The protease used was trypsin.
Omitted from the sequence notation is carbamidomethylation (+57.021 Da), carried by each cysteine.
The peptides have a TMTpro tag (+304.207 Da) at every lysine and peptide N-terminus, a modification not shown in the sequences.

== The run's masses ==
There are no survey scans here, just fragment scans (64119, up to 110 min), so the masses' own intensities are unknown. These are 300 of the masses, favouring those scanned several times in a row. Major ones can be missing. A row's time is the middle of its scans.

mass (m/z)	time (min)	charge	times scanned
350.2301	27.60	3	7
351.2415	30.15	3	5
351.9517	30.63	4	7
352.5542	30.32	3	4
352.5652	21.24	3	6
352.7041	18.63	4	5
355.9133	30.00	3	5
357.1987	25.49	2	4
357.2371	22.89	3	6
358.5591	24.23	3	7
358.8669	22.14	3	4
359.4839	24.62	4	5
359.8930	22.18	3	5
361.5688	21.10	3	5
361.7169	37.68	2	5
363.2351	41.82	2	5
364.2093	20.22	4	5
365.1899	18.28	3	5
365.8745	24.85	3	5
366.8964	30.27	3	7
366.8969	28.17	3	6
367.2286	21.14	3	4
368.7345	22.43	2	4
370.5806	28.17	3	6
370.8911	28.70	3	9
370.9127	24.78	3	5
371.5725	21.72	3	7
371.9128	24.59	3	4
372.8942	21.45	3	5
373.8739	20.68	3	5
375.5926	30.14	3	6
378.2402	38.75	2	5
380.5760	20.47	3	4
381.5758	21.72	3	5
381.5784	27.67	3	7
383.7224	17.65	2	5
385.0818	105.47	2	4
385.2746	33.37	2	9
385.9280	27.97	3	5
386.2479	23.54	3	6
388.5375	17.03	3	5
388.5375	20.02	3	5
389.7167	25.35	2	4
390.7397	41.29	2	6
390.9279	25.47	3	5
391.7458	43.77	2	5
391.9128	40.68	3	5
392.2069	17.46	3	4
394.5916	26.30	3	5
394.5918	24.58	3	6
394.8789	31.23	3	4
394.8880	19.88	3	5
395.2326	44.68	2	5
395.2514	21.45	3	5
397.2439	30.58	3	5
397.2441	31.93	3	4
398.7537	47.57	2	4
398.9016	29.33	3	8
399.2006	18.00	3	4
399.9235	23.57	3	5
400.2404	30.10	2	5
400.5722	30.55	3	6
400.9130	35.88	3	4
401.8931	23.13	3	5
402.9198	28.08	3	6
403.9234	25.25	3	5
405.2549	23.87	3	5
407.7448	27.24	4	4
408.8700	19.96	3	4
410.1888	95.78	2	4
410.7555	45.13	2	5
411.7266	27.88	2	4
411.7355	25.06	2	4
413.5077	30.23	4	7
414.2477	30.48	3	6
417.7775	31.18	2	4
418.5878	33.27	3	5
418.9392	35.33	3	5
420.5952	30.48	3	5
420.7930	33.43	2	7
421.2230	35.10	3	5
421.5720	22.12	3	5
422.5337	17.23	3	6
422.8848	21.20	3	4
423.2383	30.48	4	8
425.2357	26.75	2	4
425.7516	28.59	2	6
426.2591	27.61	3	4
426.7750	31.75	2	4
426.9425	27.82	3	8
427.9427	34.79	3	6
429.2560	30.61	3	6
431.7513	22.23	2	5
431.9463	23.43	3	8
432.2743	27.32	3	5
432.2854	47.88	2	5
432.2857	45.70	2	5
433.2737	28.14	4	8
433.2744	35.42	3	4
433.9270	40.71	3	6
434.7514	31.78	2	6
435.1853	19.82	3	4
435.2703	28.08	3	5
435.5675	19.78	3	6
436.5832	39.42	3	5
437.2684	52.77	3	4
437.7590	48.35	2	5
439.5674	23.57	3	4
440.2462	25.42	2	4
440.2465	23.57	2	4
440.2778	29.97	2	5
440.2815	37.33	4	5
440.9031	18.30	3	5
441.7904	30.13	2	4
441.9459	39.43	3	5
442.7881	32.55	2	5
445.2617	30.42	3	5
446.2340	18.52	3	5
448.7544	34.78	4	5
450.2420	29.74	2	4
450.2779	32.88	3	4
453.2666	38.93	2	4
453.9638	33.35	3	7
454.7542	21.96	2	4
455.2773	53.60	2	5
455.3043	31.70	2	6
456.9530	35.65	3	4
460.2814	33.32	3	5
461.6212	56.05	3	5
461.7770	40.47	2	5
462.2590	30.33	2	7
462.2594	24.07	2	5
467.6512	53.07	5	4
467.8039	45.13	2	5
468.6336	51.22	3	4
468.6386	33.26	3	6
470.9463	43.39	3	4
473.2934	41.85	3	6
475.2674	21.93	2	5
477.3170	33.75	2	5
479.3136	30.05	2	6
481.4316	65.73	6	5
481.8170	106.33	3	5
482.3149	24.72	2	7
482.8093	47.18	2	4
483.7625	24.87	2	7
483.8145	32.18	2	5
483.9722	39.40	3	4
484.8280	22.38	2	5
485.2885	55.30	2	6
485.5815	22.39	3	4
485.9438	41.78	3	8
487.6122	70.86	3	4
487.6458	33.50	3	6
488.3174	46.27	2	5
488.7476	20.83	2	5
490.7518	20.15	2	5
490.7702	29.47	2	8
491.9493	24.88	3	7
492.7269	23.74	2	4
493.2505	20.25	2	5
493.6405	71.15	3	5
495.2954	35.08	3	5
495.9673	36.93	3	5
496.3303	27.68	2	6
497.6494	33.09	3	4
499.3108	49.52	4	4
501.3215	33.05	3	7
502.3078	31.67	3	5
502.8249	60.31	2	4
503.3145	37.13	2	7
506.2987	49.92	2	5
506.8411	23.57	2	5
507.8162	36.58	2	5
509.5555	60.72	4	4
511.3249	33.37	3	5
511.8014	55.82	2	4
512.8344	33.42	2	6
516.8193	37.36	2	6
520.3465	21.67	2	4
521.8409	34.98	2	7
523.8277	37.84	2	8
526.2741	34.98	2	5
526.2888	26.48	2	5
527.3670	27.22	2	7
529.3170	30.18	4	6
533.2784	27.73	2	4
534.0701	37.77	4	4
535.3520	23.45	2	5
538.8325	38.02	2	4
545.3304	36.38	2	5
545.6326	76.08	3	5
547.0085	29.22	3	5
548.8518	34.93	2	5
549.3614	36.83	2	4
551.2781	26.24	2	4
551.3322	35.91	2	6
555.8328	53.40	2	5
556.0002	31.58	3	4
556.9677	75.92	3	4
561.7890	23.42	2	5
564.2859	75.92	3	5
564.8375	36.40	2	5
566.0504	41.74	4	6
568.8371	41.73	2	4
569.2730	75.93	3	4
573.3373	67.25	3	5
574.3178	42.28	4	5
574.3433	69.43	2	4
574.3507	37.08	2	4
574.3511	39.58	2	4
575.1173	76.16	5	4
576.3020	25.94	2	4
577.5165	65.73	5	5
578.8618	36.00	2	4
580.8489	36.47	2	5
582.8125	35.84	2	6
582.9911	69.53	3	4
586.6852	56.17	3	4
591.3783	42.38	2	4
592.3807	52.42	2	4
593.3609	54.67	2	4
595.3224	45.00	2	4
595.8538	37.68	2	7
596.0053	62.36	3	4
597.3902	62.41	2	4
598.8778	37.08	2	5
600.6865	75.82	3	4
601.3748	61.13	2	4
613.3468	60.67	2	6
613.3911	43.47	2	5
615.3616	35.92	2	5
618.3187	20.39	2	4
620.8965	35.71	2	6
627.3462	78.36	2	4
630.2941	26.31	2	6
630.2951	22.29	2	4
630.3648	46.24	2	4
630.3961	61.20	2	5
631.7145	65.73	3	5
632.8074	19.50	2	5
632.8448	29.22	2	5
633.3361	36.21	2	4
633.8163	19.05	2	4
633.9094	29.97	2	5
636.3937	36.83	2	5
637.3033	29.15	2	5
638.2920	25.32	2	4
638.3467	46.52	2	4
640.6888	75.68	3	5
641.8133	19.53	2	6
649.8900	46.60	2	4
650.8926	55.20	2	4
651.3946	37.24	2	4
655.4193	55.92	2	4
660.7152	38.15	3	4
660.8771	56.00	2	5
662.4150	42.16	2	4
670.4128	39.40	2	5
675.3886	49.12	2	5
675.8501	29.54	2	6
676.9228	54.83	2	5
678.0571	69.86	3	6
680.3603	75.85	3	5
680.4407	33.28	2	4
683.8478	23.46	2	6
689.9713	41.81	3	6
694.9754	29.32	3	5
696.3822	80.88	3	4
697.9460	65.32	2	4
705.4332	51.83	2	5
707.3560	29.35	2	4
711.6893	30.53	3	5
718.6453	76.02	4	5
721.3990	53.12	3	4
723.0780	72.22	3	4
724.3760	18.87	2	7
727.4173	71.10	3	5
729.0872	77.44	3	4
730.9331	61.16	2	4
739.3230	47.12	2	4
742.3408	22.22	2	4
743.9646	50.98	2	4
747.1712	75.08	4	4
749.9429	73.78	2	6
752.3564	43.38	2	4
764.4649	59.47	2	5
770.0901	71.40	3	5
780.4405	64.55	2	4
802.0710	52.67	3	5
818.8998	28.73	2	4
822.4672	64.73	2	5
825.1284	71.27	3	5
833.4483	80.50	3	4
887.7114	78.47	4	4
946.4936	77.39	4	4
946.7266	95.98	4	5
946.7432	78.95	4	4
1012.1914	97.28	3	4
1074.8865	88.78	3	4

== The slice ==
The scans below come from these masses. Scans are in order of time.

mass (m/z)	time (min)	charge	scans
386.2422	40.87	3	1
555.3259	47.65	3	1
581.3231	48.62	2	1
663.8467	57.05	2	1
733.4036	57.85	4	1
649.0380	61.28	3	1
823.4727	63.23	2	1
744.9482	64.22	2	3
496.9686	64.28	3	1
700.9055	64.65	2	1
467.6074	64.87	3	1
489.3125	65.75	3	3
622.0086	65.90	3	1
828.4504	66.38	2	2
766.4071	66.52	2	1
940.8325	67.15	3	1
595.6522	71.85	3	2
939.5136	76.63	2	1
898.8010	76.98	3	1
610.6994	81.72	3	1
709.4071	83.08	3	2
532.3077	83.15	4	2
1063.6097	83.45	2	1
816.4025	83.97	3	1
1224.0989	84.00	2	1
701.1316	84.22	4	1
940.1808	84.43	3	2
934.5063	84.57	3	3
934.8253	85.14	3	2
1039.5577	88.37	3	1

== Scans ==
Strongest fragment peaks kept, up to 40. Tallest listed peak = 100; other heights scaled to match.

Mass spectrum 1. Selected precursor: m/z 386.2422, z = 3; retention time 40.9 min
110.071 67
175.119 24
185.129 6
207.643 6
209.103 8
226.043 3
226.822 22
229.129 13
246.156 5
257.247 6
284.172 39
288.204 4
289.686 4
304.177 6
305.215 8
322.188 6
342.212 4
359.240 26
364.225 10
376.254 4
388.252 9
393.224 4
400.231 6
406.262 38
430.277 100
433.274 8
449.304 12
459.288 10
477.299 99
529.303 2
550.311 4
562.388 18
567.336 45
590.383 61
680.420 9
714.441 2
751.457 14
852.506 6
Ranking: {"TAIHALAR": "99%"}
Assignments:
110.071 67 imm. H
175.119 24 y1
185.129 6 int(AI)
207.643 6 ?
209.103 8 int(HA)
226.043 3 ?
226.822 22 ?
229.129 13 y2-17
246.156 5 y2
257.247 6 ?
284.172 39 y5^2
288.204 4 ?
289.686 4 ?
304.177 6 ?
305.215 8 whole tag
322.188 6 int(AIH)
342.212 4 y3-17
359.240 26 y3
364.225 10 b4^2
376.254 4 ?
388.252 9 ?
393.224 4 int(AIHA)
400.231 6 ?
406.262 38 b1
430.277 100 y4
433.274 8 ?
449.304 12 a2
459.288 10 b2-18
477.299 99 b2
529.303 2 ?
550.311 4 y5-17
562.388 18 a3
567.336 45 y5
590.383 61 b3
680.420 9 y6
714.441 2 ?
751.457 14 y7
852.506 6 ?

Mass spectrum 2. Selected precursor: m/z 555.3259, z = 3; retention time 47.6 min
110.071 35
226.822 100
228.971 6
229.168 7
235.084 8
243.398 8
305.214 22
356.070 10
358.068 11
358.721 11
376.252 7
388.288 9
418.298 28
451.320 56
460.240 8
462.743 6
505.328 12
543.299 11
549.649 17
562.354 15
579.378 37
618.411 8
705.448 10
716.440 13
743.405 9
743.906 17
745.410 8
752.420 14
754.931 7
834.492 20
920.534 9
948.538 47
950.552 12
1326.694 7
Ranking: {"LSLSENHQK": "99%"}
Assignments:
110.071 35 imm. H
226.822 100 ?
228.971 6 ?
229.168 7 ?
235.084 8 ?
243.398 8 ?
305.214 22 whole tag
356.070 10 ?
358.068 11 ?
358.721 11 y3^2
376.252 7 ?
388.288 9 ?
418.298 28 b1
451.320 56 y1
460.240 8 ?
462.743 6 ?
505.328 12 b2
543.299 11 b7^2
549.649 17 prec-17^3
562.354 15 y2-17
579.378 37 y2
618.411 8 b3
705.448 10 b4
716.440 13 y3
743.405 9 ?
743.906 17 ?
745.410 8 ?
752.420 14 ?
754.931 7 ?
834.492 20 b5
920.534 9 a6
948.538 47 b6
950.552 12 ?
1326.694 7 ?

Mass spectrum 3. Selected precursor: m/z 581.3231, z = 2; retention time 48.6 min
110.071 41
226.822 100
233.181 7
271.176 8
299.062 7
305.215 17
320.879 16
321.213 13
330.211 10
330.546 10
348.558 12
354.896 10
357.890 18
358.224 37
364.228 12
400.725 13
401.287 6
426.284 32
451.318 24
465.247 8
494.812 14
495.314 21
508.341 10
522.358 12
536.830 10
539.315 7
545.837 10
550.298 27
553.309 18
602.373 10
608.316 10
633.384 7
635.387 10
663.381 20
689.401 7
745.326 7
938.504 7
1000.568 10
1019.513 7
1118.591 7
Ranking: unidentified

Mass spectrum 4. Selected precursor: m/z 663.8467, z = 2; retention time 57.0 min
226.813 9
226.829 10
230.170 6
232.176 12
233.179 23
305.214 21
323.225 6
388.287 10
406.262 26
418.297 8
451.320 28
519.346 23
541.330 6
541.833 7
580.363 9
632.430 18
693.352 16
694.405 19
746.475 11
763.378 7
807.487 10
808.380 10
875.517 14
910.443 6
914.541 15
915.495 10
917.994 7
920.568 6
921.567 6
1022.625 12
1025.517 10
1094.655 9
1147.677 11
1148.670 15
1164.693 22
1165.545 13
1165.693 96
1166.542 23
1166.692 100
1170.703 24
Ranking: {"VDDEFIER": "90%"}
Assignments:
226.813 9 ?
226.829 10 ?
230.170 6 ?
232.176 12 ?
233.179 23 ?
305.214 21 whole tag
323.225 6 ?
388.287 10 ?
406.262 26 ?
418.297 8 ?
451.320 28 ?
519.346 23 ?
541.330 6 ?
541.833 7 ?
580.363 9 ?
632.430 18 ?
693.352 16 y5
694.405 19 ?
746.475 11 ?
763.378 7 b4
807.487 10 ?
808.380 10 y6
875.517 14 ?
910.443 6 b5
914.541 15 ?
915.495 10 ?
917.994 7 ?
920.568 6 ?
921.567 6 ?
1022.625 12 ?
1025.517 10 ?
1094.655 9 ?
1147.677 11 ?
1148.670 15 ?
1164.693 22 ?
1165.545 13 ?
1165.693 96 ?
1166.542 23 ?
1166.692 100 ?
1170.703 24 ?

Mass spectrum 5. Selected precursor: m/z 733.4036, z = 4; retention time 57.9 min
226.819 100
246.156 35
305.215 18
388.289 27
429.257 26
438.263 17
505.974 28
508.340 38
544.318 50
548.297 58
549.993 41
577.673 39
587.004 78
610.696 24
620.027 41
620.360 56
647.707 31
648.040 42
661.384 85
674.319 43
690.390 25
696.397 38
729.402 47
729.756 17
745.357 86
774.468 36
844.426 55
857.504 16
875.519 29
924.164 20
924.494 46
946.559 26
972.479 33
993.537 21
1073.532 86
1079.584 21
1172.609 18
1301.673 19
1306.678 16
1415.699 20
Ranking: {"ENLLTAHKDQVTQVANNAEAR": "99%"}
Assignments:
226.819 100 ?
246.156 35 y2
305.215 18 whole tag
388.289 27 ?
429.257 26 ?
438.263 17 ?
505.974 28 b8^3
508.340 38 ?
544.318 50 b9^3
548.297 58 b2
549.993 41 ?
577.673 39 ?
587.004 78 b10^3
610.696 24 ?
620.027 41 b11^3
620.360 56 b11^3 13C
647.707 31 ?
648.040 42 ?
661.384 85 b3
674.319 43 y6
690.390 25 ?
696.397 38 b13^3
729.402 47 ?
729.756 17 ?
745.357 86 y7
774.468 36 b4
844.426 55 y8
857.504 16 b5-18
875.519 29 b5
924.164 20 ?
924.494 46 y14^2
946.559 26 b6
972.479 33 y9
993.537 21 ?
1073.532 86 y10
1079.584 21 ?
1172.609 18 y11
1301.673 19 ?
1306.678 16 ?
1415.699 20 y13

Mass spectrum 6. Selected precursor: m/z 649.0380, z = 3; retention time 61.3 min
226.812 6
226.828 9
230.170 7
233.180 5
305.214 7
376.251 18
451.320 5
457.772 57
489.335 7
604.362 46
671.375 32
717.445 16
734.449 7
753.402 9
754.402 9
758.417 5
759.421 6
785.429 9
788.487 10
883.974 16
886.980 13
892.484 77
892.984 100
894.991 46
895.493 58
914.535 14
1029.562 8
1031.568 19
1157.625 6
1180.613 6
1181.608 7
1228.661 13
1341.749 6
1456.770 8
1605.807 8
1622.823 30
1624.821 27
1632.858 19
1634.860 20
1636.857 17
Ranking: {"ALDLAQDYSGKR": "99%"}
Assignments:
226.812 6 ?
226.828 9 ?
230.170 7 ?
233.180 5 ?
305.214 7 whole tag
376.251 18 b1
451.320 5 ?
457.772 57 y5^2
489.335 7 b2
604.362 46 b3
671.375 32 y9^2
717.445 16 b4
734.449 7 y4-17
753.402 9 ?
754.402 9 ?
758.417 5 ?
759.421 6 ?
785.429 9 y11^2
788.487 10 b5
883.974 16 ?
886.980 13 ?
892.484 77 ?
892.984 100 ?
894.991 46 ?
895.493 58 ?
914.535 14 y5
1029.562 8 y6
1031.568 19 b7
1157.625 6 y7
1180.613 6 ?
1181.608 7 ?
1228.661 13 y8
1341.749 6 y9
1456.770 8 y10
1605.807 8 ?
1622.823 30 ?
1624.821 27 ?
1632.858 19 ?
1634.860 20 ?
1636.857 17 ?

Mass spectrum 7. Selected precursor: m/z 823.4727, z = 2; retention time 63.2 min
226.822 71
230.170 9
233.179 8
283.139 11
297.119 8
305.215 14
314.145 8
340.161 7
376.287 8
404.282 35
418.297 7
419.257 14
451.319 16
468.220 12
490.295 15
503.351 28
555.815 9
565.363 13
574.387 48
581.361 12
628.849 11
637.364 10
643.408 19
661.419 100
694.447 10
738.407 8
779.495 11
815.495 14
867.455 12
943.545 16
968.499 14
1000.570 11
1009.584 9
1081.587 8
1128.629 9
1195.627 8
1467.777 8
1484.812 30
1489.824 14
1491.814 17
Ranking: {"NAFTETLNK": "99%"}
Assignments:
226.822 71 ?
230.170 9 ?
233.179 8 ?
283.139 11 ?
297.119 8 ?
305.215 14 whole tag
314.145 8 ?
340.161 7 ?
376.287 8 ?
404.282 35 ?
418.297 7 ?
419.257 14 b1
451.319 16 y1
468.220 12 ?
490.295 15 b2
503.351 28 ?
555.815 9 ?
565.363 13 y2
574.387 48 ?
581.361 12 ?
628.849 11 ?
637.364 10 b3
643.408 19 ?
661.419 100 y3-17
694.447 10 ?
738.407 8 b4
779.495 11 y4
815.495 14 ?
867.455 12 b5
943.545 16 ?
968.499 14 b6
1000.570 11 ?
1009.584 9 y6
1081.587 8 b7
1128.629 9 ?
1195.627 8 b8
1467.777 8 ?
1484.812 30 ?
1489.824 14 ?
1491.814 17 ?

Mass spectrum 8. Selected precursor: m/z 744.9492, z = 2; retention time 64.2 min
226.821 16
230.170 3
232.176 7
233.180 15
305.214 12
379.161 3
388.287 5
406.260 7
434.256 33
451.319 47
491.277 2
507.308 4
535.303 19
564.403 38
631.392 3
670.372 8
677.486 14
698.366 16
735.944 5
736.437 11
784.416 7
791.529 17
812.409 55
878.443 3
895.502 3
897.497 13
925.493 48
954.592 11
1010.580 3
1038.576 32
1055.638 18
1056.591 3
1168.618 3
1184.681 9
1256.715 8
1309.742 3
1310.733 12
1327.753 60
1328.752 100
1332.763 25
Ranking: {"ETYNILK": "99%"}
Assignments:
226.821 16 ?
230.170 3 ?
232.176 7 ?
233.180 15 ?
305.214 12 whole tag
379.161 3 int(TYN)
388.287 5 ?
406.260 7 a1
434.256 33 b1
451.319 47 y1
491.277 2 ?
507.308 4 a2
535.303 19 b2
564.403 38 y2
631.392 3 ?
670.372 8 a3
677.486 14 y3
698.366 16 b3
735.944 5 prec-18^2
736.437 11 prec-17^2
784.416 7 a4
791.529 17 y4
812.409 55 b4
878.443 3 ?
895.502 3 ?
897.497 13 a5
925.493 48 b5
954.592 11 y5
1010.580 3 a6
1038.576 32 b6
1055.638 18 y6
1056.591 3 ?
1168.618 3 ?
1184.681 9 ?
1256.715 8 ?
1309.742 3 ?
1310.733 12 ?
1327.753 60 ?
1328.752 100 ?
1332.763 25 ?

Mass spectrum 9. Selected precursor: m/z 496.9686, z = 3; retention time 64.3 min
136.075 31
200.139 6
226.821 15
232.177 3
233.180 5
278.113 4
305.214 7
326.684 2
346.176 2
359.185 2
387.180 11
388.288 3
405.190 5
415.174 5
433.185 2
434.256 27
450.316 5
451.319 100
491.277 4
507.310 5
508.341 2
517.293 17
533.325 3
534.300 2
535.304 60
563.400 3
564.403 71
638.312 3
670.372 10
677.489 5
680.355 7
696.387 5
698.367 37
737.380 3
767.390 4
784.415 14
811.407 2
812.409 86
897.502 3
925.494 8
Same neutral mass as scan 8, in a different charge state and at about the same time. The peaks in common include that scan's b1, b2, b3, b4, b5, y1, y2 and y3.
Ranking: {"ETYNILK": "99%"}
Assignments:
136.075 31 imm. Y
200.139 6 ?
226.821 15 ?
232.177 3 ?
233.180 5 ?
278.113 4 int(YN)
305.214 7 whole tag
326.684 2 ?
346.176 2 ?
359.185 2 ?
387.180 11 ?
388.288 3 ?
405.190 5 ?
415.174 5 ?
433.185 2 ?
434.256 27 b1
450.316 5 ?
451.319 100 y1
491.277 4 ?
507.310 5 a2
508.341 2 ?
517.293 17 b2-18
533.325 3 ?
534.300 2 ?
535.304 60 b2
563.400 3 ?
564.403 71 y2
638.312 3 ?
670.372 10 a3
677.489 5 y3
680.355 7 b3-18
696.387 5 ?
698.367 37 b3
737.380 3 ?
767.390 4 ?
784.415 14 a4
811.407 2 ?
812.409 86 b4
897.502 3 a5
925.494 8 b5

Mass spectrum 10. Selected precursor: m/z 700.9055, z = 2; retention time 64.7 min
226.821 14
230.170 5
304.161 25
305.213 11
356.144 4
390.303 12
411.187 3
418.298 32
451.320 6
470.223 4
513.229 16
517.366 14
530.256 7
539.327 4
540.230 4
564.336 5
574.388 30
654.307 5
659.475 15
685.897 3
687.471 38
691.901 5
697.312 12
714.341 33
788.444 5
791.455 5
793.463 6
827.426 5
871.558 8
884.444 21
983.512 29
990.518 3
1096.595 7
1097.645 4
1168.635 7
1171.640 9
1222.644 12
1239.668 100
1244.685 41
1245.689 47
Ranking: {"LVGIPSPEER": "99%"}
Assignments:
226.821 14 ?
230.170 5 ?
304.161 25 y2
305.213 11 whole tag
356.144 4 int(PEE)
390.303 12 a1
411.187 3 int(PSPE)
418.298 32 b1
451.320 6 ?
470.223 4 ?
513.229 16 y4-17
517.366 14 b2
530.256 7 y4
539.327 4 ?
540.230 4 int(PSPEE)
564.336 5 ?
574.388 30 b3
654.307 5 ?
659.475 15 a4
685.897 3 ?
687.471 38 b4
691.901 5 prec-18^2
697.312 12 y6-17
714.341 33 y6
788.444 5 ?
791.455 5 ?
793.463 6 ?
827.426 5 y7
871.558 8 b6
884.444 21 y8
983.512 29 y9
990.518 3 ?
1096.595 7 ?
1097.645 4 b8
1168.635 7 ?
1171.640 9 ?
1222.644 12 ?
1239.668 100 ?
1244.685 41 ?
1245.689 47 ?

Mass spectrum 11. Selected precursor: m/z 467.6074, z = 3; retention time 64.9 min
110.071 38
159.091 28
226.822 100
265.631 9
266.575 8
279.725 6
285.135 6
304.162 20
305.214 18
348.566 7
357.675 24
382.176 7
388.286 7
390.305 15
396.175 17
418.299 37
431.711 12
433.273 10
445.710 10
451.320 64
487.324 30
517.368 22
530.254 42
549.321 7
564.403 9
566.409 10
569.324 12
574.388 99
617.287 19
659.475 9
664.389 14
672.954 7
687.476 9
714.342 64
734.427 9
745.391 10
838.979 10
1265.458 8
The same neutral mass as scan 10, in a different charge state and at about the same time. Recurring here: that scan's b1, b2, b3, b4, y2, y4 and y6.
Ranking: {"LVGIPSPEER": "99%"}
Assignments:
110.071 38 ?
159.091 28 ?
226.822 100 ?
265.631 9 y4^2
266.575 8 ?
279.725 6 ?
285.135 6 ?
304.162 20 y2
305.214 18 whole tag
348.566 7 ?
357.675 24 y6^2
382.176 7 ?
388.286 7 ?
390.305 15 a1
396.175 17 ?
418.299 37 b1
431.711 12 ?
433.273 10 ?
445.710 10 ?
451.320 64 ?
487.324 30 ?
517.368 22 b2
530.254 42 y4
549.321 7 ?
564.403 9 ?
566.409 10 ?
569.324 12 ?
574.388 99 b3
617.287 19 y5
659.475 9 a4
664.389 14 ?
672.954 7 ?
687.476 9 b4
714.342 64 y6
734.427 9 ?
745.391 10 ?
838.979 10 ?
1265.458 8 ?

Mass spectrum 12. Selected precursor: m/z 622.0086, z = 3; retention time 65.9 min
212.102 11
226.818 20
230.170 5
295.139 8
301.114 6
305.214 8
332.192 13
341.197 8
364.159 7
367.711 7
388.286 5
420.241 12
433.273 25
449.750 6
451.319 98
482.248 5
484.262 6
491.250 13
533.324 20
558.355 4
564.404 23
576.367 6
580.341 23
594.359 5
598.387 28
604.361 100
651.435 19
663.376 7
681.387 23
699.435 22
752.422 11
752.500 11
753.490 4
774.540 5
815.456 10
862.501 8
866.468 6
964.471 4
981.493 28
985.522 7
Ranking: {"QFTANDMTSLK": "99%"}
Assignments:
212.102 11 ?
226.818 20 ?
230.170 5 ?
295.139 8 ?
301.114 6 int(AND)
305.214 8 whole tag
332.192 13 ?
341.197 8 ?
364.159 7 ?
367.711 7 ?
388.286 5 ?
420.241 12 ?
433.273 25 b1
449.750 6 ?
451.319 98 y1
482.248 5 ?
484.262 6 ?
491.250 13 ?
533.324 20 ?
558.355 4 ?
564.404 23 y2
576.367 6 ?
580.341 23 b2
594.359 5 ?
598.387 28 ?
604.361 100 ?
651.435 19 y3
663.376 7 b3-18
681.387 23 b3
699.435 22 ?
752.422 11 b4
752.500 11 ?
753.490 4 ?
774.540 5 ?
815.456 10 ?
862.501 8 ?
866.468 6 b5
964.471 4 b6-17
981.493 28 b6
985.522 7 ?

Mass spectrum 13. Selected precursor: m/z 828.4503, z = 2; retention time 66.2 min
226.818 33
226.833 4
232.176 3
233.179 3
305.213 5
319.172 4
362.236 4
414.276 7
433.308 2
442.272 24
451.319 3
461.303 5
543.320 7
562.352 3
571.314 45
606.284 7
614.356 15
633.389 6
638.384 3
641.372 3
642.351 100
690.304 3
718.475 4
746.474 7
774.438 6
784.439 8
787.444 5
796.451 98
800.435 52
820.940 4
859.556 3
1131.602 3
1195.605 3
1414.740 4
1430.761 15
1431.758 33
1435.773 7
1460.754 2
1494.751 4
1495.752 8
Ranking: {"GVTAIITM[Oxidation]TESGR": "90%"}
Assignments:
226.818 33 ?
226.833 4 ?
232.176 3 ?
233.179 3 ?
305.213 5 whole tag
319.172 4 y3
362.236 4 b1
414.276 7 ?
433.308 2 a2
442.272 24 ?
451.319 3 ?
461.303 5 b2
543.320 7 ?
562.352 3 b3
571.314 45 ?
606.284 7 ?
614.356 15 ?
633.389 6 b4
638.384 3 ?
641.372 3 ?
642.351 100 ?
690.304 3 ?
718.475 4 a5
746.474 7 b5
774.438 6 ?
784.439 8 ?
787.444 5 ?
796.451 98 prec-64^2
800.435 52 ?
820.940 4 ?
859.556 3 b6
1131.602 3 y11-64
1195.605 3 y11
1414.740 4 ?
1430.761 15 ?
1431.758 33 ?
1435.773 7 ?
1460.754 2 ?
1494.751 4 ?
1495.752 8 ?

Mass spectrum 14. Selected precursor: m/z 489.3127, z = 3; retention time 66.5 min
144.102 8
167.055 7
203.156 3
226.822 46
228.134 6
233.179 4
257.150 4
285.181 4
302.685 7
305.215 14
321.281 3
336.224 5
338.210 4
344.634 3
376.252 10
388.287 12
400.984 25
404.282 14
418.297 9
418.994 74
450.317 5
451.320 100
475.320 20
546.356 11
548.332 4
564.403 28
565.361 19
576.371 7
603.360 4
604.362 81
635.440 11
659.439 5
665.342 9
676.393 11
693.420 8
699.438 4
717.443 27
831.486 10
Ranking: {"VAEINALK": "99%"}
Assignments:
144.102 8 ?
167.055 7 ?
203.156 3 ?
226.822 46 ?
228.134 6 int(IN)
233.179 4 ?
257.150 4 ?
285.181 4 ?
302.685 7 ?
305.215 14 whole tag
321.281 3 ?
336.224 5 ?
338.210 4 ?
344.634 3 ?
376.252 10 ?
388.287 12 ?
400.984 25 ?
404.282 14 b1
418.297 9 ?
418.994 74 ?
450.317 5 ?
451.320 100 y1
475.320 20 b2
546.356 11 ?
548.332 4 ?
564.403 28 y2
565.361 19 ?
576.371 7 a3
603.360 4 ?
604.362 81 b3
635.440 11 y3
659.439 5 ?
665.342 9 ?
676.393 11 ?
693.420 8 ?
699.438 4 b4-18
717.443 27 b4
831.486 10 b5

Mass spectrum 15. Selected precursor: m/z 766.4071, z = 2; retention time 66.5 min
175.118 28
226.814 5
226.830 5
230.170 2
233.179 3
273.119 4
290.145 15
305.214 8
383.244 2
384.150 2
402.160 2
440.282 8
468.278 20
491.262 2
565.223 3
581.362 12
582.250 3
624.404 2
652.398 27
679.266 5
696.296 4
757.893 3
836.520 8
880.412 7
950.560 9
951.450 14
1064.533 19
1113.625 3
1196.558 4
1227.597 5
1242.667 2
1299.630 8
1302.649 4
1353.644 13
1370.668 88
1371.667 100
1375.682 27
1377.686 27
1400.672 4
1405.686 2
Ranking: {"YLAIANYEDR": "99%"}
Assignments:
175.118 28 y1
226.814 5 ?
226.830 5 ?
230.170 2 ?
233.179 3 ?
273.119 4 y2-17
290.145 15 y2
305.214 8 whole tag
383.244 2 ?
384.150 2 ?
402.160 2 y3-17
440.282 8 a1
468.278 20 b1
491.262 2 ?
565.223 3 y4-17
581.362 12 b2
582.250 3 y4
624.404 2 a3
652.398 27 b3
679.266 5 y5-17
696.296 4 y5
757.893 3 prec-17^2
836.520 8 b5
880.412 7 y7
950.560 9 b6
951.450 14 y8
1064.533 19 y9
1113.625 3 b7
1196.558 4 ?
1227.597 5 ?
1242.667 2 b8
1299.630 8 ?
1302.649 4 ?
1353.644 13 ?
1370.668 88 ?
1371.667 100 ?
1375.682 27 ?
1377.686 27 ?
1400.672 4 ?
1405.686 2 ?

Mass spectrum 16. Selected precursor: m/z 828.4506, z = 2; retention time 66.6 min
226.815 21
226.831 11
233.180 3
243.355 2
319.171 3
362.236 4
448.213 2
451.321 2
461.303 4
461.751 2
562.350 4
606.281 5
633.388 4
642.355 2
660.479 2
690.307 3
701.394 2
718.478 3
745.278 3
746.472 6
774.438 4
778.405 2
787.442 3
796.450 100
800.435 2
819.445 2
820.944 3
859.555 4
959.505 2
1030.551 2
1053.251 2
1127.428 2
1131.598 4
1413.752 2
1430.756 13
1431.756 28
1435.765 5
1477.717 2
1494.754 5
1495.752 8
Same precursor as scan 13 and at about the same time. Shared peaks include scan 13's b1, b2, b3, b4, b5, b6 and y3.
Ranking: {"GVTAIITM[Oxidation]TESGR": "90%"}
Assignments:
226.815 21 ?
226.831 11 ?
233.180 3 ?
243.355 2 ?
319.171 3 y3
362.236 4 b1
448.213 2 y4
451.321 2 ?
461.303 4 b2
461.751 2 ?
562.350 4 b3
606.281 5 ?
633.388 4 b4
642.355 2 ?
660.479 2 ?
690.307 3 ?
701.394 2 ?
718.478 3 a5
745.278 3 ?
746.472 6 b5
774.438 4 ?
778.405 2 ?
787.442 3 ?
796.450 100 prec-64^2
800.435 2 ?
819.445 2 prec-18^2
820.944 3 ?
859.555 4 b6
959.505 2 ?
1030.551 2 y10-64
1053.251 2 ?
1127.428 2 ?
1131.598 4 y11-64
1413.752 2 ?
1430.756 13 ?
1431.756 28 ?
1435.765 5 ?
1477.717 2 ?
1494.754 5 ?
1495.752 8 ?

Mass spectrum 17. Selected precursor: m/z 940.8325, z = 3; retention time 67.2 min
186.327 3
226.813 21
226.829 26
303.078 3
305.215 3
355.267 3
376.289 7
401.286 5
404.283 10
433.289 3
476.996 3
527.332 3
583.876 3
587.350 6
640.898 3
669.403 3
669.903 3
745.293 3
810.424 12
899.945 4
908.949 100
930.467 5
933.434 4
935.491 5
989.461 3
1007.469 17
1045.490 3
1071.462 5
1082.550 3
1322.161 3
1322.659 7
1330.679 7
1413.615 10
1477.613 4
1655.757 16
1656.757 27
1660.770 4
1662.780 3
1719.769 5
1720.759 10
Ranking: {"KQTSLNGFYQDNGGDADLLR": "90%"}
Assignments:
186.327 3 ?
226.813 21 ?
226.829 26 ?
303.078 3 ?
305.215 3 whole tag
355.267 3 ?
376.289 7 ?
401.286 5 y3
404.283 10 ?
433.289 3 b2^2
476.996 3 ?
527.332 3 b4^2
583.876 3 b5^2
587.350 6 y5
640.898 3 b6^2
669.403 3 b7^2
669.903 3 b7^2 13C
745.293 3 ?
810.424 12 ?
899.945 4 ?
908.949 100 ?
930.467 5 y9
933.434 4 ?
935.491 5 ?
989.461 3 ?
1007.469 17 ?
1045.490 3 y10
1071.462 5 ?
1082.550 3 ?
1322.161 3 ?
1322.659 7 ?
1330.679 7 ?
1413.615 10 ?
1477.613 4 ?
1655.757 16 ?
1656.757 27 ?
1660.770 4 ?
1662.780 3 ?
1719.769 5 ?
1720.759 10 ?

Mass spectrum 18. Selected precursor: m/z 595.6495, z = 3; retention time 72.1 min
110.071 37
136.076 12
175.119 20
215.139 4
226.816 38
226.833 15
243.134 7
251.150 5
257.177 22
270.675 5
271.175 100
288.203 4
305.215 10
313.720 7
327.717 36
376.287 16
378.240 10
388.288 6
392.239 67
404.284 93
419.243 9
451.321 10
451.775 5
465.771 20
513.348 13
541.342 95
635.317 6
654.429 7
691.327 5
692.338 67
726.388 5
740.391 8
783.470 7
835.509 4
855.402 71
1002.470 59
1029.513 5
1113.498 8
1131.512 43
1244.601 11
Ranking: {"VHLEFYGSEMIR": "99%"}
Assignments:
110.071 37 imm. H
136.076 12 imm. Y
175.119 20 y1
215.139 4 int(LE-28)
226.816 38 ?
226.833 15 ?
243.134 7 int(LE)
251.150 5 int(HL)
257.177 22 ?
270.675 5 ?
271.175 100 b2^2
288.203 4 y2
305.215 10 whole tag
313.720 7 ?
327.717 36 b3^2
376.287 16 a1
378.240 10 ?
388.288 6 ?
392.239 67 b4^2
404.284 93 b1
419.243 9 y3
451.321 10 ?
451.775 5 ?
465.771 20 b5^2
513.348 13 a2
541.342 95 b2
635.317 6 y5
654.429 7 b3
691.327 5 y11^2
692.338 67 y6
726.388 5 ?
740.391 8 ?
783.470 7 b4
835.509 4 ?
855.402 71 y7
1002.470 59 y8
1029.513 5 ?
1113.498 8 y9-18
1131.512 43 y9
1244.601 11 y10

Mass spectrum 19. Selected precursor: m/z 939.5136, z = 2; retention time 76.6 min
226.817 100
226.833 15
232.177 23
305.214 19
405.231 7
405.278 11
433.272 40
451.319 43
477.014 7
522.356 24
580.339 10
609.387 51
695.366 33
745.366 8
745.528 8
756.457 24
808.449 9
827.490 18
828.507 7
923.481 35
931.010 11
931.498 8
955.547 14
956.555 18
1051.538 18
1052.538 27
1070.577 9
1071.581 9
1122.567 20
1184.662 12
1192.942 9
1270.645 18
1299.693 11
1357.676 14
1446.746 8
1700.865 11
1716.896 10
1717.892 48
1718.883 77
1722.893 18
Ranking: {"QFDLDQAFSAK": "99%"}
Assignments:
226.817 100 ?
226.833 15 ?
232.177 23 ?
305.214 19 whole tag
405.231 7 ?
405.278 11 a1
433.272 40 b1
451.319 43 y1
477.014 7 ?
522.356 24 y2
580.339 10 b2
609.387 51 y3
695.366 33 b3
745.366 8 ?
745.528 8 ?
756.457 24 y4
808.449 9 b4
827.490 18 y5
828.507 7 ?
923.481 35 b5
931.010 11 ?
931.498 8 ?
955.547 14 y6
956.555 18 ?
1051.538 18 b6
1052.538 27 ?
1070.577 9 y7
1071.581 9 y7 13C
1122.567 20 b7
1184.662 12 ?
1192.942 9 ?
1270.645 18 ?
1299.693 11 ?
1357.676 14 ?
1446.746 8 ?
1700.865 11 ?
1716.896 10 ?
1717.892 48 ?
1718.883 77 ?
1722.893 18 ?

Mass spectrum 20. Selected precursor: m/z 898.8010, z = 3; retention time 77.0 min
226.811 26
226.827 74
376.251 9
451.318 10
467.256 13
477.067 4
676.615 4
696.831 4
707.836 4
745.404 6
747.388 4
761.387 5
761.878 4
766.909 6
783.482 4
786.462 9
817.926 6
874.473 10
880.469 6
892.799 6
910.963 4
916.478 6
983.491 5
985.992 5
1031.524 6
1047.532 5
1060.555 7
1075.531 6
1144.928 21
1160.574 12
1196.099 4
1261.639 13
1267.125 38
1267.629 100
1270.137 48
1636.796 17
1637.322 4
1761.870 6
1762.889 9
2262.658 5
Ranking: {"AQESGRPEFQSLWSGQGLGSLR": "90%"}
Assignments:
226.811 26 ?
226.827 74 ?
376.251 9 b1
451.318 10 ?
467.256 13 b6^2
477.067 4 ?
676.615 4 ?
696.831 4 ?
707.836 4 ?
745.404 6 ?
747.388 4 ?
761.387 5 b11^2
761.878 4 ?
766.909 6 ?
783.482 4 ?
786.462 9 ?
817.926 6 b12^2
874.473 10 y9
880.469 6 ?
892.799 6 prec-18^3
910.963 4 b13^2
916.478 6 b6-17
983.491 5 ?
985.992 5 ?
1031.524 6 y19^2
1047.532 5 ?
1060.555 7 y10
1075.531 6 b17^2
1144.928 21 ?
1160.574 12 b19^2
1196.099 4 ?
1261.639 13 ?
1267.125 38 ?
1267.629 100 ?
1270.137 48 ?
1636.796 17 ?
1637.322 4 ?
1761.870 6 ?
1762.889 9 ?
2262.658 5 ?

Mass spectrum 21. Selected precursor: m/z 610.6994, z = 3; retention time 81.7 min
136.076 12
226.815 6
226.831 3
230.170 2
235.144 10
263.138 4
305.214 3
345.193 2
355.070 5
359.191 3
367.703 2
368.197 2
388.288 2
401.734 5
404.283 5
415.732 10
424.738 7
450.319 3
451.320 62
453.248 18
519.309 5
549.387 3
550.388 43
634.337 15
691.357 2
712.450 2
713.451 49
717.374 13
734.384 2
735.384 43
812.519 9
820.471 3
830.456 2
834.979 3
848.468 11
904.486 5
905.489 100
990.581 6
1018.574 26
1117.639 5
Ranking: {"VDDTLGLVYVK": "99%"}
Assignments:
136.076 12 imm. Y
226.815 6 ?
226.831 3 ?
230.170 2 ?
235.144 10 int(VY-28)
263.138 4 int(VY)
305.214 3 whole tag
345.193 2 ?
355.070 5 ?
359.191 3 ?
367.703 2 ?
368.197 2 ?
388.288 2 ?
401.734 5 ?
404.283 5 b1
415.732 10 ?
424.738 7 ?
450.319 3 ?
451.320 62 y1
453.248 18 ?
519.309 5 b2
549.387 3 ?
550.388 43 y2
634.337 15 b3
691.357 2 ?
712.450 2 ?
713.451 49 y3
717.374 13 b4-18
734.384 2 ?
735.384 43 b4
812.519 9 y4
820.471 3 a5
830.456 2 b5-18
834.979 3 ?
848.468 11 b5
904.486 5 ?
905.489 100 b6
990.581 6 a7
1018.574 26 b7
1117.639 5 b8

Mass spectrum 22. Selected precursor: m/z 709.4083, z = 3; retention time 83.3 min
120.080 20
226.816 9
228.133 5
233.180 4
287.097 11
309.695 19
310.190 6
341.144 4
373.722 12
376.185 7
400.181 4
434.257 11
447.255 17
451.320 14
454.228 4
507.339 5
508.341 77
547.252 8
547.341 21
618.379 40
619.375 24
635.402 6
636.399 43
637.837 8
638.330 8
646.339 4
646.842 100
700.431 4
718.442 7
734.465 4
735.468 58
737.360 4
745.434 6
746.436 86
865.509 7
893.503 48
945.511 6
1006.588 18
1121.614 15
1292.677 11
Ranking: {"ELAQFLDNGVVQGK": "99%"}
Assignments:
120.080 20 imm. F
226.816 9 ?
228.133 5 int(VQ)
233.180 4 ?
287.097 11 int(DNG)
309.695 19 ?
310.190 6 y3-17^2
341.144 4 ?
373.722 12 ?
376.185 7 int(FLD)
400.181 4 int(LDNG)
434.257 11 b1
447.255 17 ?
451.320 14 y1
454.228 4 ?
507.339 5 ?
508.341 77 y2
547.252 8 ?
547.341 21 b2
618.379 40 b3
619.375 24 y3-17
635.402 6 ?
636.399 43 y3
637.837 8 ?
638.330 8 ?
646.339 4 ?
646.842 100 ?
700.431 4 ?
718.442 7 y4-17
734.465 4 ?
735.468 58 y4
737.360 4 ?
745.434 6 ?
746.436 86 b4
865.509 7 a5
893.503 48 b5
945.511 6 ?
1006.588 18 b6
1121.614 15 b7
1292.677 11 b9

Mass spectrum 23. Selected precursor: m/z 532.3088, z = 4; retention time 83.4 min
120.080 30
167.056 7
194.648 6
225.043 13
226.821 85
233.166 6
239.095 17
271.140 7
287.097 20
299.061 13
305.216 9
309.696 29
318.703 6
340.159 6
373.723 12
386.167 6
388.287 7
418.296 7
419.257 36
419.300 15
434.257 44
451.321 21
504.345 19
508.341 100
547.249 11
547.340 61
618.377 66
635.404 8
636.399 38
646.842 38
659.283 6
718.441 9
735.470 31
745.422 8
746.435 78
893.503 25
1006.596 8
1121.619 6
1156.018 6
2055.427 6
Same neutral mass as scan 22, at another charge and at about the same time. The peaks in common include scan 22's b4, b5, b6, b7, y1, y2, y3 and y4.
Ranking: {"ELAQFLDNGVVQGK": "99%"}
Assignments:
120.080 30 imm. F
167.056 7 ?
194.648 6 ?
225.043 13 ?
226.821 85 ?
233.166 6 ?
239.095 17 ?
271.140 7 int(NGV)
287.097 20 int(DNG)
299.061 13 ?
305.216 9 whole tag
309.696 29 ?
318.703 6 y3^2
340.159 6 ?
373.723 12 ?
386.167 6 int(DNGV)
388.287 7 ?
418.296 7 ?
419.257 36 ?
419.300 15 ?
434.257 44 b1
451.321 21 y1
504.345 19 ?
508.341 100 y2
547.249 11 ?
547.340 61 b2
618.377 66 b3
635.404 8 ?
636.399 38 y3
646.842 38 ?
659.283 6 ?
718.441 9 y4-17
735.470 31 y4
745.422 8 ?
746.435 78 b4
893.503 25 b5
1006.596 8 b6
1121.619 6 b7
1156.018 6 ?
2055.427 6 ?

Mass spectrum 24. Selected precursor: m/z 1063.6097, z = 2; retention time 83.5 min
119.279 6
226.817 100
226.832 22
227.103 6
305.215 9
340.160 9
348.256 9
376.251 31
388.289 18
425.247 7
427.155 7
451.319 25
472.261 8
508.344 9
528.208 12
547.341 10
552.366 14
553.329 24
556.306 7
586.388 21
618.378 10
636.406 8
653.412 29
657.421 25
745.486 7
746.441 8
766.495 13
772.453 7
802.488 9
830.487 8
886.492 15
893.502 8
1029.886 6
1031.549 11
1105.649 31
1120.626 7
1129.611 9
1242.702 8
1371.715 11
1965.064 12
Same neutral mass as scan 23, in a different charge state and at about the same time. The peaks in common include scan 23's b2, b3, b4, b5, y1, y2 and y3.
Ranking: {"ELAQFLDNGVVQGK": "90%"}
Assignments:
119.279 6 ?
226.817 100 ?
226.832 22 ?
227.103 6 ?
305.215 9 whole tag
340.160 9 ?
348.256 9 ?
376.251 31 ?
388.289 18 ?
425.247 7 ?
427.155 7 ?
451.319 25 y1
472.261 8 ?
508.344 9 y2
528.208 12 ?
547.341 10 b2
552.366 14 ?
553.329 24 ?
556.306 7 ?
586.388 21 ?
618.378 10 b3
636.406 8 y3
653.412 29 ?
657.421 25 ?
745.486 7 ?
746.441 8 b4
766.495 13 ?
772.453 7 ?
802.488 9 ?
830.487 8 ?
886.492 15 ?
893.502 8 b5
1029.886 6 ?
1031.549 11 ?
1105.649 31 ?
1120.626 7 y8
1129.611 9 ?
1242.702 8 ?
1371.715 11 ?
1965.064 12 ?
Probably co-isolated: APLANNGSVLEQSTPNKWPEWDVPGGQLTTK/4 at m/z 1062.57, with y2 = 552.366 | b3 = 586.388 | y3 = 653.412 | b4 = 657.421 | y4 = 766.495 | y8 = 1105.649

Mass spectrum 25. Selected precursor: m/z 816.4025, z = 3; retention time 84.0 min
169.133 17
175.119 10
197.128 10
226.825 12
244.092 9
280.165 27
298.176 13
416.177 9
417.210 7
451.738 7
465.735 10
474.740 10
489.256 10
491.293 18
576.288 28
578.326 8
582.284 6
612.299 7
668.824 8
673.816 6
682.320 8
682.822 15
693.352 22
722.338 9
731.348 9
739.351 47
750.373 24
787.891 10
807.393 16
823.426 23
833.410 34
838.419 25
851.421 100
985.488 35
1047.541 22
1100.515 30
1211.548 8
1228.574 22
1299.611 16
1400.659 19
Ranking: {"WSDGTPVTAQDFVYSWQR": "99%"}
Assignments:
169.133 17 int(PV-28)
175.119 10 y1
197.128 10 int(PV)
226.825 12 ?
244.092 9 int(QD)
280.165 27 int(TPV-18)
298.176 13 int(TPV)
416.177 9 int(TAQD)
417.210 7 ?
451.738 7 ?
465.735 10 ?
474.740 10 ?
489.256 10 y3
491.293 18 b1
576.288 28 y4
578.326 8 b2
582.284 6 ?
612.299 7 int(PVTAQD)
668.824 8 ?
673.816 6 ?
682.320 8 ?
682.822 15 ?
693.352 22 b3
722.338 9 ?
731.348 9 ?
739.351 47 y5
750.373 24 b4
787.891 10 ?
807.393 16 ?
823.426 23 a5
833.410 34 b5-18
838.419 25 y6
851.421 100 b5
985.488 35 y7
1047.541 22 b7
1100.515 30 y8
1211.548 8 y9-17
1228.574 22 y9
1299.611 16 y10
1400.659 19 y11

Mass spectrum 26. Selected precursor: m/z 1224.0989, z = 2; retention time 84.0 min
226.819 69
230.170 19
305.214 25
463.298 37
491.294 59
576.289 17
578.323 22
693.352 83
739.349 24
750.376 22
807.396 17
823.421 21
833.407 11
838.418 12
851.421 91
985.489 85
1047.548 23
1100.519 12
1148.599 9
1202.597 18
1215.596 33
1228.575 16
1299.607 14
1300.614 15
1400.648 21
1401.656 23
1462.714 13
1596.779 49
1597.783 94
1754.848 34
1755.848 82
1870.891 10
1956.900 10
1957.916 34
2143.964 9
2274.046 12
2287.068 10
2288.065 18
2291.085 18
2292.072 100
Same neutral mass as scan 25, in a different charge state and at about the same time. Shared peaks include that scan's y4, y5, y6, y7, y8, y9, y10 and y11.
Ranking: {"WSDGTPVTAQDFVYSWQR": "99%"}
Assignments:
226.819 69 ?
230.170 19 ?
305.214 25 whole tag
463.298 37 a1
491.294 59 b1
576.289 17 y4
578.323 22 b2
693.352 83 b3
739.349 24 y5
750.376 22 b4
807.396 17 ?
823.421 21 a5
833.407 11 b5-18
838.418 12 y6
851.421 91 b5
985.489 85 y7
1047.548 23 b7
1100.519 12 y8
1148.599 9 b8
1202.597 18 ?
1215.596 33 prec-17^2
1228.575 16 y9
1299.607 14 y10
1300.614 15 y10 13C
1400.648 21 y11
1401.656 23 y11 13C
1462.714 13 b11
1596.779 49 y13
1597.783 94 y13 13C
1754.848 34 y15
1755.848 82 ?
1870.891 10 ?
1956.900 10 y17
1957.916 34 ?
2143.964 9 ?
2274.046 12 ?
2287.068 10 ?
2288.065 18 ?
2291.085 18 ?
2292.072 100 ?

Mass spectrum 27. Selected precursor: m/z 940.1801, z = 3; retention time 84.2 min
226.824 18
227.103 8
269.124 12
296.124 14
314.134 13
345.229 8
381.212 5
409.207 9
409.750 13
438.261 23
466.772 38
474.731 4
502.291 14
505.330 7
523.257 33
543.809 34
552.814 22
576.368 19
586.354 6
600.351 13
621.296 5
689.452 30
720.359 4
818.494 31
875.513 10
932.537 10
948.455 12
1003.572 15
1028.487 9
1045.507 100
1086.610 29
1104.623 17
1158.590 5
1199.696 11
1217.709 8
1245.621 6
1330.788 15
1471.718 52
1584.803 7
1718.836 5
Ranking: {"TVALEGGATILP[Oxidation]ESLPPMVNTSSGR at M+1": "90%"}
Assignments:
226.824 18 ?
227.103 8 ?
269.124 12 ?
296.124 14 ?
314.134 13 ?
345.229 8 ?
381.212 5 ?
409.207 9 ?
409.750 13 ?
438.261 23 ?
466.772 38 ?
474.731 4 y9^2
502.291 14 ?
505.330 7 b2
523.257 33 y10^2
543.809 34 ?
552.814 22 ?
576.368 19 b3
586.354 6 ?
600.351 13 ?
621.296 5 y6
689.452 30 b4
720.359 4 y7
818.494 31 b5
875.513 10 b6
932.537 10 b7
948.455 12 y9
1003.572 15 b8
1028.487 9 y10-17
1045.507 100 y10
1086.610 29 b9-18
1104.623 17 b9
1158.590 5 y11
1199.696 11 b10-18
1217.709 8 b10
1245.621 6 y12
1330.788 15 b11
1471.718 52 ?
1584.803 7 ?
1718.836 5 ?

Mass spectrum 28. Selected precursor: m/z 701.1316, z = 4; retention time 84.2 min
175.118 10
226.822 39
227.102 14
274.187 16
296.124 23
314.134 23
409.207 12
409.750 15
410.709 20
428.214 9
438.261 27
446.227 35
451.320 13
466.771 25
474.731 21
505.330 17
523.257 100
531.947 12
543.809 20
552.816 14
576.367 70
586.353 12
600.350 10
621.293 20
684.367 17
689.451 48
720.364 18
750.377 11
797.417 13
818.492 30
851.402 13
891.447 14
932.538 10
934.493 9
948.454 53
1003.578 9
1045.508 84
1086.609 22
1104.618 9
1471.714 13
Ranking: {"TVALEGGATILPESLPPMVNTSSGR": "99%"}
Assignments:
175.118 10 y1
226.822 39 ?
227.102 14 int(PE)
274.187 16 ?
296.124 23 int(PES-18)
314.134 23 int(PES)
409.207 12 ?
409.750 15 ?
410.709 20 ?
428.214 9 ?
438.261 27 ?
446.227 35 ?
451.320 13 ?
466.771 25 ?
474.731 21 y9^2
505.330 17 b2
523.257 100 y10^2
531.947 12 ?
543.809 20 ?
552.816 14 ?
576.367 70 b3
586.353 12 ?
600.350 10 ?
621.293 20 y6
684.367 17 ?
689.451 48 b4
720.364 18 y7
750.377 11 ?
797.417 13 ?
818.492 30 b5
851.402 13 y8
891.447 14 ?
932.538 10 b7
934.493 9 ?
948.454 53 y9
1003.578 9 b8
1045.508 84 y10
1086.609 22 b9-18
1104.618 9 b9
1471.714 13 y14

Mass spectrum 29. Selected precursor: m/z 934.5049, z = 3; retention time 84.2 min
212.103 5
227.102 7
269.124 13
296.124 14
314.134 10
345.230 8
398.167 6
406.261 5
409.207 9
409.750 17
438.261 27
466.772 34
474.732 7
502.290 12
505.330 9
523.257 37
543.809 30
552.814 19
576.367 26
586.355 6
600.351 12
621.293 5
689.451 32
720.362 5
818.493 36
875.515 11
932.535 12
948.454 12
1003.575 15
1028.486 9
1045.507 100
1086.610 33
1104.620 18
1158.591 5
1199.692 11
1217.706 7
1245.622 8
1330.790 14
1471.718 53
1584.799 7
Same neutral mass as scan 28, at another charge and at about the same time. The peaks in common include that scan's b9, y6, y7, y9, y9^2, y10, y10^2 and y14.
Ranking: {"TVALEGGATILPESLPPMVNTSSGR": "99%"}
Assignments:
212.103 5 ?
227.102 7 int(PE)
269.124 13 ?
296.124 14 int(PES-18)
314.134 10 int(PES)
345.230 8 ?
398.167 6 ?
406.261 5 b1
409.207 9 ?
409.750 17 ?
438.261 27 ?
466.772 34 ?
474.732 7 y9^2
502.290 12 ?
505.330 9 b2
523.257 37 y10^2
543.809 30 ?
552.814 19 ?
576.367 26 b3
586.355 6 ?
600.351 12 ?
621.293 5 y6
689.451 32 b4
720.362 5 y7
818.493 36 b5
875.515 11 b6
932.535 12 b7
948.454 12 y9
1003.575 15 b8
1028.486 9 y10-17
1045.507 100 y10
1086.610 33 b9-18
1104.620 18 b9
1158.591 5 y11
1199.692 11 b10-18
1217.706 7 b10
1245.622 8 y12
1330.790 14 b11
1471.718 53 y14
1584.799 7 y15

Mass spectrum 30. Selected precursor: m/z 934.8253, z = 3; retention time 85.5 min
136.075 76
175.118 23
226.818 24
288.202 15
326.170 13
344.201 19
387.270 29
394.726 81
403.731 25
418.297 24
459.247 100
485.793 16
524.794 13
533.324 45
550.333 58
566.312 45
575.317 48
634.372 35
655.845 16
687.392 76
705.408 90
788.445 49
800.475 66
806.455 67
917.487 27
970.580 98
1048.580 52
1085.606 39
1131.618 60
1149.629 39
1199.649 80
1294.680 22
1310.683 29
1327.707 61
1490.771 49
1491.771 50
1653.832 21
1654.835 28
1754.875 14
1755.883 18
Ranking: {"IDTATELTYYQNDGILHYVIR": "99%"}
Assignments:
136.075 76 imm. Y
175.118 23 y1
226.818 24 ?
288.202 15 y2
326.170 13 ?
344.201 19 y5^2
387.270 29 y3
394.726 81 ?
403.731 25 ?
418.297 24 b1
459.247 100 ?
485.793 16 y8^2
524.794 13 ?
533.324 45 b2
550.333 58 y4
566.312 45 ?
575.317 48 ?
634.372 35 b3
655.845 16 y11-17^2
687.392 76 y5
705.408 90 b4
788.445 49 b5-18
800.475 66 y6
806.455 67 b5
917.487 27 b6-18
970.580 98 y8
1048.580 52 b7
1085.606 39 y9
1131.618 60 b8-18
1149.629 39 b8
1199.649 80 y10
1294.680 22 b9-18
1310.683 29 y11-17
1327.707 61 y11
1490.771 49 y12
1491.771 50 y12 13C
1653.832 21 y13
1654.835 28 y13 13C
1754.875 14 y14
1755.883 18 y14 13C

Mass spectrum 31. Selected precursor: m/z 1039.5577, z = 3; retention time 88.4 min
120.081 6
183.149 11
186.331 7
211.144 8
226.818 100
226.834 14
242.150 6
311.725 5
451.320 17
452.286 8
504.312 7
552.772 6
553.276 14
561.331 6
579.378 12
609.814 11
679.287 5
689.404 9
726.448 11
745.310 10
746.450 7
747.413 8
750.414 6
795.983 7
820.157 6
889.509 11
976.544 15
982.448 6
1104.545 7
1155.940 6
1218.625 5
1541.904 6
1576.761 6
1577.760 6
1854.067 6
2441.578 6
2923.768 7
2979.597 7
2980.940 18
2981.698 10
Ranking: {"AQGWDNQLETEPIIQLSYFQK": "99%"}
Assignments:
120.081 6 imm. F
183.149 11 ?
186.331 7 ?
211.144 8 ?
226.818 100 ?
226.834 14 ?
242.150 6 ?
311.725 5 ?
451.320 17 y1
452.286 8 int(PIIQ)
504.312 7 b2
552.772 6 ?
553.276 14 ?
561.331 6 b3
579.378 12 y2
609.814 11 ?
679.287 5 ?
689.404 9 ?
726.448 11 y3
745.310 10 ?
746.450 7 ?
747.413 8 b4
750.414 6 ?
795.983 7 ?
820.157 6 ?
889.509 11 y4
976.544 15 y5
982.448 6 ?
1104.545 7 b7
1155.940 6 ?
1218.625 5 ?
1541.904 6 ?
1576.761 6 b11
1577.760 6 b11 13C
1854.067 6 ?
2441.578 6 ?
2923.768 7 ?
2979.597 7 ?
2980.940 18 ?
2981.698 10 ?

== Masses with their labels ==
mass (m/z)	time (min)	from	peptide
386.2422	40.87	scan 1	TAIHALAR
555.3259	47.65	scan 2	LSLSENHQK
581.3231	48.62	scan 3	unknown
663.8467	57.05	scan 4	VDDEFIER
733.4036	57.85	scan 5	ENLLTAHKDQVTQVANNAEAR
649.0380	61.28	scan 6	ALDLAQDYSGKR
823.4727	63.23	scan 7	NAFTETLNK
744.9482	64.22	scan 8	ETYNILK
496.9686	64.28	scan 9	ETYNILK
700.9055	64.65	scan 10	LVGIPSPEER
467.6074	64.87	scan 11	LVGIPSPEER
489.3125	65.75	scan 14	VAEINALK
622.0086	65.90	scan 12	QFTANDMTSLK
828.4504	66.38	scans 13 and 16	GVTAIITM[Oxidation]TESGR
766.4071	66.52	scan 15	YLAIANYEDR
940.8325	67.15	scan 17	KQTSLNGFYQDNGGDADLLR
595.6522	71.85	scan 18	VHLEFYGSEMIR
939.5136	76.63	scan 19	QFDLDQAFSAK
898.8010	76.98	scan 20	AQESGRPEFQSLWSGQGLGSLR
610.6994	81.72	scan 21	VDDTLGLVYVK
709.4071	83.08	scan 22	ELAQFLDNGVVQGK
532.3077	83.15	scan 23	ELAQFLDNGVVQGK
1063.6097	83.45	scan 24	ELAQFLDNGVVQGK
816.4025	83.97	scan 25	WSDGTPVTAQDFVYSWQR
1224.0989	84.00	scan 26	WSDGTPVTAQDFVYSWQR
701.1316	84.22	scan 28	TVALEGGATILPESLPPMVNTSSGR
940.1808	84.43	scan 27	TVALEGGATILP[Oxidation]ESLPPMVNTSSGR at M+1
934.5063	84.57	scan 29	TVALEGGATILPESLPPMVNTSSGR
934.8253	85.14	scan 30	IDTATELTYYQNDGILHYVIR
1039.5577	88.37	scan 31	AQGWDNQLETEPIIQLSYFQK